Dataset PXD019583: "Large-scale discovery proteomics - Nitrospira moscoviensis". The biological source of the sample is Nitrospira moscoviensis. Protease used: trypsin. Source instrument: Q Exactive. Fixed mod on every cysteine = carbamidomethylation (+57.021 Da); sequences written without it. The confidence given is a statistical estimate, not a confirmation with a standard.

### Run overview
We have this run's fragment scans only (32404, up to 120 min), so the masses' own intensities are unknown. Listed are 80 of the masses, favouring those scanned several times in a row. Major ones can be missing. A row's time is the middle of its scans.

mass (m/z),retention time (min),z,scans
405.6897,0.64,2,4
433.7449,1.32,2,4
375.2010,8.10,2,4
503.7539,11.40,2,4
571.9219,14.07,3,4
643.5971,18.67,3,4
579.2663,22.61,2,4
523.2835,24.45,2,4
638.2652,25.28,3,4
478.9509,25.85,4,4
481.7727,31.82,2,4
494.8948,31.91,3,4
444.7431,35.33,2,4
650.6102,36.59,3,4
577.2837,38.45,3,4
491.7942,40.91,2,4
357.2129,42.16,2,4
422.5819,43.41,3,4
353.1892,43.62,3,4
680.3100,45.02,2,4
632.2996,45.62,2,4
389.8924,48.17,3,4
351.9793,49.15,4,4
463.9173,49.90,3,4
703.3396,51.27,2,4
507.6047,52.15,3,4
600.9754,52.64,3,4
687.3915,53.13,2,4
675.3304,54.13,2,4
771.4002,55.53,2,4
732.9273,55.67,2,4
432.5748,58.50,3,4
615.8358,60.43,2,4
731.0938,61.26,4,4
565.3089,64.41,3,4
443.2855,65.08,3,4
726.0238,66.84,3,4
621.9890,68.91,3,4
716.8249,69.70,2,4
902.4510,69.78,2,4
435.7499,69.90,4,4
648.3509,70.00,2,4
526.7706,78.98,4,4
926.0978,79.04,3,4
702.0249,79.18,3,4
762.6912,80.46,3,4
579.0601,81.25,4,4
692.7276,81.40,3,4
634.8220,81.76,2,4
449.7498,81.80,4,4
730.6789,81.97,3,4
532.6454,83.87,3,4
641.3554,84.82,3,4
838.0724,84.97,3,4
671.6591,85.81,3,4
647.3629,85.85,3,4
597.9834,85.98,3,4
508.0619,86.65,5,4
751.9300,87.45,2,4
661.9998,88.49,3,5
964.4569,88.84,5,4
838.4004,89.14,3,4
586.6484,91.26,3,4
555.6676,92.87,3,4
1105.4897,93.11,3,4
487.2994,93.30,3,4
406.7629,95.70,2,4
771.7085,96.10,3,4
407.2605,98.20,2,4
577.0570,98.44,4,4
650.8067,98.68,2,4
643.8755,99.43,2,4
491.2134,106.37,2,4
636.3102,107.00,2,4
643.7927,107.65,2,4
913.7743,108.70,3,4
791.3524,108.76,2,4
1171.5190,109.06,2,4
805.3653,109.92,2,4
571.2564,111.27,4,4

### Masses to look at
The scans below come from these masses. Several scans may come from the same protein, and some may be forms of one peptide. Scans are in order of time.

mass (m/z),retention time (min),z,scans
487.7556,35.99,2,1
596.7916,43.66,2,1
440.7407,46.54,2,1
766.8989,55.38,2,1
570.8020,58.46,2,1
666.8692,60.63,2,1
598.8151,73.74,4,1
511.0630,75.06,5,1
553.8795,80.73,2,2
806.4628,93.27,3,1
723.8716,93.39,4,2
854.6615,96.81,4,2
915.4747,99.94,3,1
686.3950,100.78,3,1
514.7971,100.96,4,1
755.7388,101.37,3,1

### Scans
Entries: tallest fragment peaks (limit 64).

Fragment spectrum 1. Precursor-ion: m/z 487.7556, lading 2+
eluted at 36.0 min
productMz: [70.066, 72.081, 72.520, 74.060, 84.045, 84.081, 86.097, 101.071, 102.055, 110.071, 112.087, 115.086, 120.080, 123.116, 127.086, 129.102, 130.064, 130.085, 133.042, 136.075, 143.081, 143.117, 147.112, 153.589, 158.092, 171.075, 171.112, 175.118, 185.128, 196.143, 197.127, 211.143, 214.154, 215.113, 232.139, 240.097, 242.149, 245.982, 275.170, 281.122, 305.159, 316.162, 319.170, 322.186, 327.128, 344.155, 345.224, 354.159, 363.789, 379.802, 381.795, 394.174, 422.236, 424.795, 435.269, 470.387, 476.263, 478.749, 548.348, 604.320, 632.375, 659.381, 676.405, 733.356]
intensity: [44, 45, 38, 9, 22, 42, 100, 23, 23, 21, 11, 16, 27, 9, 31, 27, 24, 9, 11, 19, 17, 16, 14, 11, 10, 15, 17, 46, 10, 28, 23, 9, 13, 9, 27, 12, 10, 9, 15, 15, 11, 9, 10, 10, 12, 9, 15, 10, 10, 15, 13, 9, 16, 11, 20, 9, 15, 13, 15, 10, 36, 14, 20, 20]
Ranking:
#1 QLEQMLGR (prob. 99%)
Protein: Lon protease (lon, A0A0K2GCP9)
Marked peaks: 175.118 y1+, 232.139 y2+, 345.224 y3+, 476.263 y4+, 604.320 y5+, 733.356 y6+, 242.149 b2+, 158.092 y1-NH3+, 215.113 y2-NH3+, 101.071 a1+, 214.154 a2+, 478.749 prec-H2O++, 84.045 imm. E-H2O, 86.097 imm. L/I, 102.055 imm. E, 112.087 imm. R-NH3

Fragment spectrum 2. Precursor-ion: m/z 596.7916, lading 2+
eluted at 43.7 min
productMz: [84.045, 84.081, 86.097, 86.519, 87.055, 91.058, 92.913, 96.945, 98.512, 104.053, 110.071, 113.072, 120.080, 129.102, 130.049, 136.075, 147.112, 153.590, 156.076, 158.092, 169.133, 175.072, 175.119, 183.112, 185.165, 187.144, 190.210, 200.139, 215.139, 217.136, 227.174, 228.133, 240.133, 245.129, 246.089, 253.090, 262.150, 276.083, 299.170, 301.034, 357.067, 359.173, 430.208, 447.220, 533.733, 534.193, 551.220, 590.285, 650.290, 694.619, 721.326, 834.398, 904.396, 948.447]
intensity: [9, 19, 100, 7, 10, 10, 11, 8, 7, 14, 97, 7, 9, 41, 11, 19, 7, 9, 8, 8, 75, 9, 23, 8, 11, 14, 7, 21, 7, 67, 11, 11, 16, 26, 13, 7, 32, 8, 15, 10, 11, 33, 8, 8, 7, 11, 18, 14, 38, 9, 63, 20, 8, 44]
Ranking:
#1 LMNLAVCESR (prob. 99%)
Protein: Ribosomal-protein-alanine N-acetyltransferase (rimI, A0A0K2GAC1)
Marked peaks: 175.119 y1+, 262.150 y2+, 551.220 y4+, 650.290 y5+, 721.326 y6+, 834.398 y7+, 948.447 y8+, 245.129 b2+, 359.173 b3+, 158.092 y1-NH3+, 534.193 y4-NH3+, 217.136 a2+, 200.139 int NL-CO, 228.133 int NL, 246.089 int MN, 299.170 int NLA, 430.208 int MNLA, 84.045 imm. E-H2O, 86.097 imm. L/I, 87.055 imm. N, 104.053 imm. M

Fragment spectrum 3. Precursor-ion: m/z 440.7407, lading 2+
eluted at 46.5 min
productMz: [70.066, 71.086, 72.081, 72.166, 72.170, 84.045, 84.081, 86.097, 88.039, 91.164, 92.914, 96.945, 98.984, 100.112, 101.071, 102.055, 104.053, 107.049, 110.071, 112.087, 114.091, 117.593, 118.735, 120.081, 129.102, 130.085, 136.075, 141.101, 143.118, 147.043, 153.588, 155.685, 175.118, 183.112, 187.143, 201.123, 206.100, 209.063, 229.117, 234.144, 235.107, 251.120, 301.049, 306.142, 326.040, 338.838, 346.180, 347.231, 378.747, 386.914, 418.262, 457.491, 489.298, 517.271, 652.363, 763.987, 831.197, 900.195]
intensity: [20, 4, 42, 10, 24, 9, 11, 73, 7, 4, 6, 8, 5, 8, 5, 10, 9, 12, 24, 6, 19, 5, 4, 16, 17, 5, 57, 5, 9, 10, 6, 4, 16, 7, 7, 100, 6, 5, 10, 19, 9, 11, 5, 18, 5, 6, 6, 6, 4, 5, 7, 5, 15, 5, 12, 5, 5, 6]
Ranking:
#1 DLYAALSK (prob. 99%)
Protein: Lon protease (lon, A0A0K2GCP9)
Marked peaks: 234.144 y2+, 347.231 y3+, 418.262 y4+, 489.298 y5+, 652.363 y6+, 229.117 b2+, 129.102 y1-H2O+, 130.085 y1-NH3+, 88.039 a1+, 201.123 a2+, 235.107 int YA, 306.142 int YAA, 84.081 imm. K-NH3, 86.097 imm. L/I, 136.075 imm. Y

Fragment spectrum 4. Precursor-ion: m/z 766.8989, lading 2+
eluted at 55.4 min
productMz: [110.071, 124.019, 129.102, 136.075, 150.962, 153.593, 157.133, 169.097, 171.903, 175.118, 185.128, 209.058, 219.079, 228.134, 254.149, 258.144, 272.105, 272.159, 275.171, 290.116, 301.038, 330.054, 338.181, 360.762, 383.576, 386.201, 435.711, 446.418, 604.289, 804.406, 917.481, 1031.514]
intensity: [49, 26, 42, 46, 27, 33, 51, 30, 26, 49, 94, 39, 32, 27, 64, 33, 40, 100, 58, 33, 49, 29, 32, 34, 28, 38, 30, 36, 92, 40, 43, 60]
Ranking:
#1 IASMVNLTVAEEQK (prob. 90%)
Protein: Lon protease (lon, A0A0K2GCP9)
Marked peaks: 275.171 y2+, 604.289 y5+, 804.406 y7+, 917.481 y8+, 1031.514 y9+, 185.128 b2+, 272.159 b3+, 129.102 y1-H2O+, 258.144 y2-NH3+, 386.201 y3-H2O+, 254.149 b3-H2O+, 157.133 a2+, 219.079 int SM, 228.134 int NL, 272.105 int ASM-H2O, 290.116 int ASM

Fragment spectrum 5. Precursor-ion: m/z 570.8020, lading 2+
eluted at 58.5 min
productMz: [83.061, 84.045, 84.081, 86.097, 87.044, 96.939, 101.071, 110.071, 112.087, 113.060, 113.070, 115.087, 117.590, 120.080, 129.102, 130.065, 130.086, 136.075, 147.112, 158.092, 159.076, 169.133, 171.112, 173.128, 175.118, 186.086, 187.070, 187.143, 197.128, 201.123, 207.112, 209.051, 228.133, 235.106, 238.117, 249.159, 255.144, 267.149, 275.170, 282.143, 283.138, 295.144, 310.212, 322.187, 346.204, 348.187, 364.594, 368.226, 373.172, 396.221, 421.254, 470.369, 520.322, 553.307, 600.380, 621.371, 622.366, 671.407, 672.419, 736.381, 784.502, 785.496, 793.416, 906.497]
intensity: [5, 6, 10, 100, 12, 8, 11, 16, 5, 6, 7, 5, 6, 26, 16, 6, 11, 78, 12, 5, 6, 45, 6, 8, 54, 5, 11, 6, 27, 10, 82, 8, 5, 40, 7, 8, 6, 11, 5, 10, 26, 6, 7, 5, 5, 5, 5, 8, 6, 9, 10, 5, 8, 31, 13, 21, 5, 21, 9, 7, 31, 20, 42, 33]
Ranking:
#1 AYLGDTVVFR (prob. 99%)
Protein: a variant or close relative of Plastocyanin-like domain-containing protein (NITMOv2_3660, A0A0K2GHG0)
Marked peaks: 175.118 y1+, 322.187 y2+, 421.254 y3+, 520.322 y4+, 621.371 y5+, 793.416 y7+, 906.497 y8+, 235.106 b2+, 348.187 b3+, 158.092 y1-NH3+, 207.112 a2+, 171.112 int LG, 173.128 int TV-CO, 201.123 int TV, 373.172 int GDTV, 86.097 imm. L/I, 112.087 imm. R-NH3, 120.080 imm. F, 136.075 imm. Y

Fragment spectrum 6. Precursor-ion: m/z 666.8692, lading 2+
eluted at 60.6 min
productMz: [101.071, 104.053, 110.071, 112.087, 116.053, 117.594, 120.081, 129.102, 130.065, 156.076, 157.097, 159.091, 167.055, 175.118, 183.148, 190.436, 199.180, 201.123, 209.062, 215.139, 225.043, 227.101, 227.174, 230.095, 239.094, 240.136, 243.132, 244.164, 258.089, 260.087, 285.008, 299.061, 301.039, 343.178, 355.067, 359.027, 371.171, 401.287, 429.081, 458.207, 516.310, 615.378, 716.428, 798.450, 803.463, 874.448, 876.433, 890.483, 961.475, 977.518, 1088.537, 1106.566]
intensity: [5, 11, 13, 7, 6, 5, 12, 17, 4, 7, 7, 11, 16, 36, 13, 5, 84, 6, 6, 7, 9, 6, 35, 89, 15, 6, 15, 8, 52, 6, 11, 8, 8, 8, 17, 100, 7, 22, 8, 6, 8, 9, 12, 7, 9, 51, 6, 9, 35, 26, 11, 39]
Ranking:
#1 LLESSSTVDLLR (prob. 99%)
Protein: Lon protease (lon, A0A0K2GCP9)
Marked peaks: 175.118 y1+, 401.287 y3+, 516.310 y4+, 615.378 y5+, 716.428 y6+, 803.463 y7+, 890.483 y8+, 977.518 y9+, 1106.566 y10+, 227.174 b2+, 1088.537 y10-H2O+, 199.180 a2+, 112.087 imm. R-NH3

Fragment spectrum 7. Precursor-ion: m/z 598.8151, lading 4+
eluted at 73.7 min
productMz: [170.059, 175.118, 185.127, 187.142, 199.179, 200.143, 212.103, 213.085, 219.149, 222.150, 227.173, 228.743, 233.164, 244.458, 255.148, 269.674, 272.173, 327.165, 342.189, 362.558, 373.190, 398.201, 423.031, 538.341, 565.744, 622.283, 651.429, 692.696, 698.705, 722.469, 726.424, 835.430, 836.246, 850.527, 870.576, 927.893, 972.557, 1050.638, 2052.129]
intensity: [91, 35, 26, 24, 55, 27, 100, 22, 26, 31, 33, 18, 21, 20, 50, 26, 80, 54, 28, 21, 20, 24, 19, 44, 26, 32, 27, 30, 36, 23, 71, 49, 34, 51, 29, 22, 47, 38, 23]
Ranking:
#1 WIFADRAEESHSLQALHILR (prob. 90%)
Protein: PIN domain-containing protein (NITMOv2_1050, A0A0K2G939)
Marked peaks: 175.118 y1+, 538.341 y4+, 269.674 y4++, 651.429 y5+, 722.469 y6+, 850.527 y7+, 1050.638 y9+, 272.173 a2+

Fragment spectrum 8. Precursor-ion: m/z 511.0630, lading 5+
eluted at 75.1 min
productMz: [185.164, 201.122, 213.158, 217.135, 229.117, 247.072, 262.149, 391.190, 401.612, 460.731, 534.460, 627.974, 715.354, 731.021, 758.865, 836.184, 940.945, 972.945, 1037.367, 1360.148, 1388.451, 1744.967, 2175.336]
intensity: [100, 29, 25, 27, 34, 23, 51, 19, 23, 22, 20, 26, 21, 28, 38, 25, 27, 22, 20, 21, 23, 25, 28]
Ranking:
#1 VIMDLVLNHTSDRHPWFVESR (prob. 90%)
Protein: Putative alpha-glucosidase (aglA, A0A0K2GHC2)
Marked peaks: 262.149 y2+, 391.190 y3+, 460.731 y7++, 758.865 y12++, 940.945 y15++, 213.158 b2+, 185.164 a2+, 201.122 int DL-CO, 229.117 int DL, 247.072 int MD

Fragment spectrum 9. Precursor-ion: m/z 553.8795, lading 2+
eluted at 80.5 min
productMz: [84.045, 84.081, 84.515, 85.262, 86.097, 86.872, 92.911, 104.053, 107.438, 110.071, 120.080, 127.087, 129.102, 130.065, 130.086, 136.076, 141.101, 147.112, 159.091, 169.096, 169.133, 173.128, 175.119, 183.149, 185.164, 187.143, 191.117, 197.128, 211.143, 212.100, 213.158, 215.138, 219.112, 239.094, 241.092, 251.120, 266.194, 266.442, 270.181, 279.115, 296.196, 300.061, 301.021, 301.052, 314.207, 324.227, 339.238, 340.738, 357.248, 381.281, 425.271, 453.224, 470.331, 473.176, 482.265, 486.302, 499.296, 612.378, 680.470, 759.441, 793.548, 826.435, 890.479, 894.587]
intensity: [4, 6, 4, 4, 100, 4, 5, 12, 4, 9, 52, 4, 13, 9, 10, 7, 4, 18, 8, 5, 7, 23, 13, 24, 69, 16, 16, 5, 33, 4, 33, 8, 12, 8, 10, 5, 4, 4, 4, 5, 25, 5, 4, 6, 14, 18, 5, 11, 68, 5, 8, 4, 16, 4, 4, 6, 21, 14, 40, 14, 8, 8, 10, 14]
Ranking:
#1 VLTLPILPIK (prob. 99%)
Protein: Lon protease (lon, A0A0K2GCP9)
Marked peaks: 147.112 y1+, 357.248 y3+, 470.331 y4+, 680.470 y6+, 340.738 y6++, 793.548 y7+, 894.587 y8+, 213.158 b2+, 314.207 b3+, 129.102 y1-H2O+, 130.086 y1-NH3+, 339.238 y3-H2O+, 296.196 b3-H2O+, 185.164 a2+, 183.149 int LP-CO, 187.143 int LT-CO, 197.128 int LT-H2O, 211.143 int LP, 215.138 int LT, 324.227 int LPI, 425.271 int LTLP, 84.081 imm. K-NH3, 86.097 imm. L/I

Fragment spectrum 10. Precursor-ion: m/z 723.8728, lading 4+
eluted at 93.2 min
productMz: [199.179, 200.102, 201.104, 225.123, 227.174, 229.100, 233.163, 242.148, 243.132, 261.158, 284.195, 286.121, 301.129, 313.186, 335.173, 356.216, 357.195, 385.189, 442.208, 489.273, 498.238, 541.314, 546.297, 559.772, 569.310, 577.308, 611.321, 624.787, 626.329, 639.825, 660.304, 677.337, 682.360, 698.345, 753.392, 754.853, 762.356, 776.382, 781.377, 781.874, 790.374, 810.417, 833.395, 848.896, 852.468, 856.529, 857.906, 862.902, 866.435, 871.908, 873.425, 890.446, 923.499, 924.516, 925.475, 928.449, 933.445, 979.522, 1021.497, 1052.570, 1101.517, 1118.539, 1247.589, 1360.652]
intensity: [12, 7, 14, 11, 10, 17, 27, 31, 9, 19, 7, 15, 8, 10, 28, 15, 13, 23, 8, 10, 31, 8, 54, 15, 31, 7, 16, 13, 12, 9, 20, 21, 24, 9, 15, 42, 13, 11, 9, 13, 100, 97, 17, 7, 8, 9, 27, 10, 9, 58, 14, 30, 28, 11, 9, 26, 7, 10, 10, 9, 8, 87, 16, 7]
Ranking:
#1 FLTTAPRPEHQDDAYLLLGAALYGMK with an M+1 precursor (prob. 90%)
Protein: Putative Extracellular ligand-binding receptor (NITMOv2_3703, A0A0K2GGK7)
Marked peaks: 335.173 y3+, 498.238 y4+, 611.321 y5+, 682.360 y6+, 753.392 y7+, 810.417 y8+, 923.499 y9+, 261.158 b2+, 639.825 b11++, 754.853 b13++, 790.374 b14++, 871.908 b15++, 928.449 b16++, 781.377 b14-H2O++, 781.874 b14-NH3++, 862.902 b15-H2O++, 233.163 a2+, 199.179 int LL-CO, 200.102 int GAA, 227.174 int LL, 284.195 int LLG, 313.186 int LGAA
Apparently also in the isolation window: LQPGMVLAIEPMVNMGGSAVR (3+), giving 242.148 b2+, 489.273 y5+, 546.297 y6+, 626.329 b6+, 677.337 y7+, 890.446 y9+, 1118.539 y11+, 1247.589 y12+

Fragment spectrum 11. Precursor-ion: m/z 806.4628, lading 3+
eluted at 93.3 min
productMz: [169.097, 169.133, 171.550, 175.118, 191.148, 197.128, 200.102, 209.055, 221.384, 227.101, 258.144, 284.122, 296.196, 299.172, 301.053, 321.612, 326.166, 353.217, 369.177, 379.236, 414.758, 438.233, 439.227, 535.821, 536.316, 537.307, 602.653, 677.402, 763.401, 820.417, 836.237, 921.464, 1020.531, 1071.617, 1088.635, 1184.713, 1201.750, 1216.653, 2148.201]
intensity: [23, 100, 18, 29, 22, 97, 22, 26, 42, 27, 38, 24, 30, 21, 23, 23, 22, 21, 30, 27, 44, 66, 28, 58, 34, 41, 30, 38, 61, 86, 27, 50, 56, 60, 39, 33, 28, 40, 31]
Ranking:
#1 QAVLLLHALELPVVTGPEVYQK (prob. 90%)
Protein: PIN domain-containing protein (NITMOv2_1050, A0A0K2G939)
Marked peaks: 438.233 y3+, 537.307 y4+, 763.401 y6+, 820.417 y7+, 921.464 y8+, 1020.531 y9+, 1216.653 y11+, 200.102 b2+, 299.172 b3+, 1088.635 b10+, 258.144 y2-NH3+, 379.236 b7-H2O++, 414.758 b8-H2O++, 1071.617 b10-NH3+, 535.821 b10-H2O++, 536.316 b10-NH3++, 169.133 int PV-CO, 197.128 int PV, 227.101 int PE, 284.122 int GPE, 296.196 int PVV

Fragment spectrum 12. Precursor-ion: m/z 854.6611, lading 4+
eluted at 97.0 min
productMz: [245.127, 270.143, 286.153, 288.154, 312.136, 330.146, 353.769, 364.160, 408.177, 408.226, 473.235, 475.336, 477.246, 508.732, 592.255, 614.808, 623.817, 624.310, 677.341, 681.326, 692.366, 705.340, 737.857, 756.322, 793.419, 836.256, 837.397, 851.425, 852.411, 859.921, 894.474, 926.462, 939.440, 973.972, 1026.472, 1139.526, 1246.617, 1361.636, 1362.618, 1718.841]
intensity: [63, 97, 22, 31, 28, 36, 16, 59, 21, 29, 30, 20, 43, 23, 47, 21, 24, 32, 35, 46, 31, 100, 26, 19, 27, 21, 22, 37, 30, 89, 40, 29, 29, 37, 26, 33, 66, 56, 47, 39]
Ranking:
#1 TVSFPMPEHIPMTPMPFLN[Deamidated]GGTHTTGGGLNFK with an M+1 precursor (prob. 90%)
Protein: a variant or close relative of Plastocyanin-like domain-containing protein (NITMOv2_3660, A0A0K2GHG0)
Marked peaks: 408.226 y3+, 692.366 y7+, 793.419 y8+, 894.474 y9+, 1246.617 y13+, 623.817 y13++, 1361.636 y14+, 681.326 y14++, 737.857 y15++, 1718.841 y17+, 859.921 y17++, 973.972 y19++, 288.154 b3+, 1026.472 b9+, 614.808 y13-H2O++, 851.425 y17-NH3++, 270.143 b3-H2O+, 245.127 int FP, 312.136 int PMT-H2O, 330.146 int PMT, 364.160 int PEH, 473.235 int PFLN[Deamidated], 477.246 int PEHI, 592.255 int PMPEH, 705.340 int PMPEHI

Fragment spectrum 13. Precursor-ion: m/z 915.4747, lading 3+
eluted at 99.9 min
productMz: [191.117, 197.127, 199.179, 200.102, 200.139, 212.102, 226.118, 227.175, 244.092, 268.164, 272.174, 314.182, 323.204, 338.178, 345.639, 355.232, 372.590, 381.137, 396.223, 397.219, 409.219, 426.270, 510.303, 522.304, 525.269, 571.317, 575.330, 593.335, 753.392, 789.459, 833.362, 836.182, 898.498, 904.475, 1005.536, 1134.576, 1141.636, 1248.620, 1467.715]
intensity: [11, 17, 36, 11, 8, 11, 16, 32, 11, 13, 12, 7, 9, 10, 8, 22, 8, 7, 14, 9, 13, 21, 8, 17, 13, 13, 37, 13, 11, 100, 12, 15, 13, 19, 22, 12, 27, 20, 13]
Ranking:
#1 LIQAPGIQEASVAFANETDPVALAYR (prob. 90%)
Protein: Lon protease (lon, A0A0K2GCP9)
Marked peaks: 338.178 y2+, 409.219 y3+, 522.304 y4+, 593.335 y5+, 789.459 y7+, 904.475 y8+, 1005.536 y9+, 1134.576 y10+, 1248.620 y11+, 227.175 b2+, 355.232 b3+, 426.270 b4+, 199.179 a2+, 197.127 int PV, 200.102 int QA, 226.118 int APG, 244.092 int NE, 268.164 int PGI, 396.223 int PGIQ, 525.269 int PGIQE

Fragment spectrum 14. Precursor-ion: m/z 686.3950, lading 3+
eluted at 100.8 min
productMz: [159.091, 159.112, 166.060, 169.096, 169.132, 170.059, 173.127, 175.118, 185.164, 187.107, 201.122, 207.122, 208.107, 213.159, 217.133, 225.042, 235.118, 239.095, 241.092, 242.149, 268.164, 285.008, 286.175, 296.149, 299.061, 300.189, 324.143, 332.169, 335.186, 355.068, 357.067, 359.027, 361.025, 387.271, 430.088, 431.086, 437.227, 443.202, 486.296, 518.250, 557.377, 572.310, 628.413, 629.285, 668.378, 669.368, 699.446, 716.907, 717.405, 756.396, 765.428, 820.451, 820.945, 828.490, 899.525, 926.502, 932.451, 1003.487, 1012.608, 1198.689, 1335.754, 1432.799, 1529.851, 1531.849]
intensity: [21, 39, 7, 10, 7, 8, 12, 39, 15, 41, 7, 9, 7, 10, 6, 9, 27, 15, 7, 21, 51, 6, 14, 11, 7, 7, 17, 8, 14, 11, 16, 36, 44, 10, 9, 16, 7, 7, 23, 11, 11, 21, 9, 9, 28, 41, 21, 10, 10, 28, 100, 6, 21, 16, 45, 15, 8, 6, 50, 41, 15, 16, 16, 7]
Ranking:
#1 VSVLQPPHWLAEAAAVIVR with an M+1 precursor (prob. 99%)
Protein: PIN domain-containing protein (NITMOv2_1050, A0A0K2G939)
Marked peaks: 175.118 y1+, 387.271 y3+, 557.377 y5+, 628.413 y6+, 699.446 y7+, 828.490 y8+, 899.525 y9+, 1012.608 y10+, 1198.689 y11+, 1335.754 y12+, 668.378 y12++, 1432.799 y13+, 716.907 y13++, 1529.851 y14+, 765.428 y14++, 187.107 b2+, 286.175 b3+, 820.451 y15-H2O++, 820.945 y15-NH3++, 169.096 b2-H2O+, 268.164 b3-H2O+, 159.112 a2+, 185.164 int VL-CO, 207.122 int PH-CO, 213.159 int VL, 235.118 int PH, 242.149 int LQ, 296.149 int HW-CO, 300.189 int SVL, 324.143 int HW, 332.169 int PPH, 437.227 int HWL, 518.250 int PPHW, 159.091 imm. W, 717.405 y13++ iso1

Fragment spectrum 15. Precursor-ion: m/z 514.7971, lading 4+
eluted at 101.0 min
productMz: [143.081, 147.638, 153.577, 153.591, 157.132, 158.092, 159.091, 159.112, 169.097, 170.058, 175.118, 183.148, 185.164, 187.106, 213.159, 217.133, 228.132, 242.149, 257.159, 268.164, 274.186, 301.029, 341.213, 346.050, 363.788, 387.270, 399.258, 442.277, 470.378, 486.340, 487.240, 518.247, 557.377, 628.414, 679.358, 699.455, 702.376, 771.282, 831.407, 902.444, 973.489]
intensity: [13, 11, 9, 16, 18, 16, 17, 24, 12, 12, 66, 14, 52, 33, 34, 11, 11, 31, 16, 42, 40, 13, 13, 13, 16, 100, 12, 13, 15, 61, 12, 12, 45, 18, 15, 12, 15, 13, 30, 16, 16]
Ranking:
#1 VSVLQPPHWLAEAAAVIVR (prob. 99%)
Protein: PIN domain-containing protein (NITMOv2_1050, A0A0K2G939)
Marked peaks: 175.118 y1+, 274.186 y2+, 387.270 y3+, 486.340 y4+, 557.377 y5+, 628.414 y6+, 699.455 y7+, 187.106 b2+, 399.258 b4+, 679.358 b12++, 158.092 y1-NH3+, 257.159 y2-NH3+, 169.097 b2-H2O+, 268.164 b3-H2O+, 159.112 a2+, 143.081 int AA, 185.164 int VL-CO, 213.159 int VL, 242.149 int LQ, 518.247 int PPHW, 159.091 imm. W

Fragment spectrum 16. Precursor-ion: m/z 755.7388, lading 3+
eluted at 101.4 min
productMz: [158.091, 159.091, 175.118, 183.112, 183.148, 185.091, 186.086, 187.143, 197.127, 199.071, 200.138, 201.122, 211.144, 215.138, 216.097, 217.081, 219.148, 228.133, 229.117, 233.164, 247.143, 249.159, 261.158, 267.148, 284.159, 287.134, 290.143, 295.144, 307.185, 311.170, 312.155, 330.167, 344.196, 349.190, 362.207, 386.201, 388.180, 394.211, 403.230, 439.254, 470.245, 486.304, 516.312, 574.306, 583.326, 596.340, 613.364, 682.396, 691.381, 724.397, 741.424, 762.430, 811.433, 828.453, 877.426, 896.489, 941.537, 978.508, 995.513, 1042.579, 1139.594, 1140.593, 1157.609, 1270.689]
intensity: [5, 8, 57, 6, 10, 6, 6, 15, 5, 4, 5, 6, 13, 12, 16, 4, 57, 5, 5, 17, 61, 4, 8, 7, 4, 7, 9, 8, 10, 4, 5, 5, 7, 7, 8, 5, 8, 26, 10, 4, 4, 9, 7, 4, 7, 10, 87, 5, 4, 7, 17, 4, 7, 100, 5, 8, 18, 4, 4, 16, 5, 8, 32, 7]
Ranking:
#1 VFFITTANTLDTISQPLLDR (prob. 99%)
Protein: Lon protease (lon, A0A0K2GCP9)
Marked peaks: 175.118 y1+, 290.143 y2+, 403.230 y3+, 516.312 y4+, 613.364 y5+, 307.185 y5++, 741.424 y6+, 828.453 y7+, 941.537 y8+, 1042.579 y9+, 1157.609 y10+, 1270.689 y11+, 247.143 b2+, 394.211 b3+, 995.513 b9+, 158.091 y1-NH3+, 386.201 y3-NH3+, 596.340 y5-NH3+, 724.397 y6-NH3+, 362.207 y6-H2O++, 811.433 y7-NH3+, 1139.594 y10-H2O+, 1140.593 y10-NH3+, 691.381 b6-H2O+, 219.148 a2+, 183.112 int IS-H2O, 183.148 int PL-CO, 186.086 int AN, 187.143 int IT-CO, 197.127 int IT-H2O, 199.071 int DT-H2O, 201.122 int IS, 211.144 int PL, 215.138 int IT, 216.097 int NT, 217.081 int DT, 229.117 int LD, 233.164 int FI-CO, 261.158 int FI, 267.148 int FF-CO, 287.134 int TAN, 295.144 int FF, 312.155 int TLD-H2O, 330.167 int TLD, 388.180 int TTAN, 439.254 int PLLD

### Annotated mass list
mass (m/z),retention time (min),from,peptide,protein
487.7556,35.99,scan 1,QLEQMLGR,lon
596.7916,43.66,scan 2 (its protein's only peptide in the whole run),LMNLAVCESR,rimI (rests on one peptide)
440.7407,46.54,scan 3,DLYAALSK,lon
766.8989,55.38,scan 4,IASMVNLTVAEEQK,lon
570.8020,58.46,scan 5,AYLGDTVVFR,a variant or close relative of Plastocyanin-like domain-containing protein (A0A0K2GHG0)
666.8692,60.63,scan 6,LLESSSTVDLLR,lon
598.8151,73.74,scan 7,WIFADRAEESHSLQALHILR,PIN domain-containing protein (A0A0K2G939)
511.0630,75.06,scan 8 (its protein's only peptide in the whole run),VIMDLVLNHTSDRHPWFVESR,aglA (rests on one peptide)
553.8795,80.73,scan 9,VLTLPILPIK,lon
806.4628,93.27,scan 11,QAVLLLHALELPVVTGPEVYQK,PIN domain-containing protein (A0A0K2G939)
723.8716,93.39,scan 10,FLTTAPRPEHQDDAYLLLGAALYGMK with an M+1 precursor,Putative Extracellular ligand-binding receptor (A0A0K2GGK7)
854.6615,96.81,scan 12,TVSFPMPEHIPMTPMPFLN[Deamidated]GGTHTTGGGLNFK with an M+1 precursor,a variant or close relative of Plastocyanin-like domain-containing protein (A0A0K2GHG0)
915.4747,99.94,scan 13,LIQAPGIQEASVAFANETDPVALAYR,lon
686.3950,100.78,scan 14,VSVLQPPHWLAEAAAVIVR with an M+1 precursor,PIN domain-containing protein (A0A0K2G939)
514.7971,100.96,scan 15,VSVLQPPHWLAEAAAVIVR,PIN domain-containing protein (A0A0K2G939)
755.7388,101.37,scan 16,VFFITTANTLDTISQPLLDR,lon

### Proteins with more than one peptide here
- Scans 1, 3, 4, 6, 9, 13 and 16: 7 peptides of Lon protease (lon, A0A0K2GCP9). These scans cover residues 7-16, 144-203, 467-486 and 545-552 of its 794 residues.
- Scans 5 and 12: 2 peptides of Plastocyanin-like domain-containing protein (NITMOv2_3660, A0A0K2GHG0) or of its close relatives.
- Scans 7, 11, 14 and 15: 3 peptides of PIN domain-containing protein (NITMOv2_1050, A0A0K2G939). These scans cover residues 14-33, 40-58 and 66-87 of its 145 residues.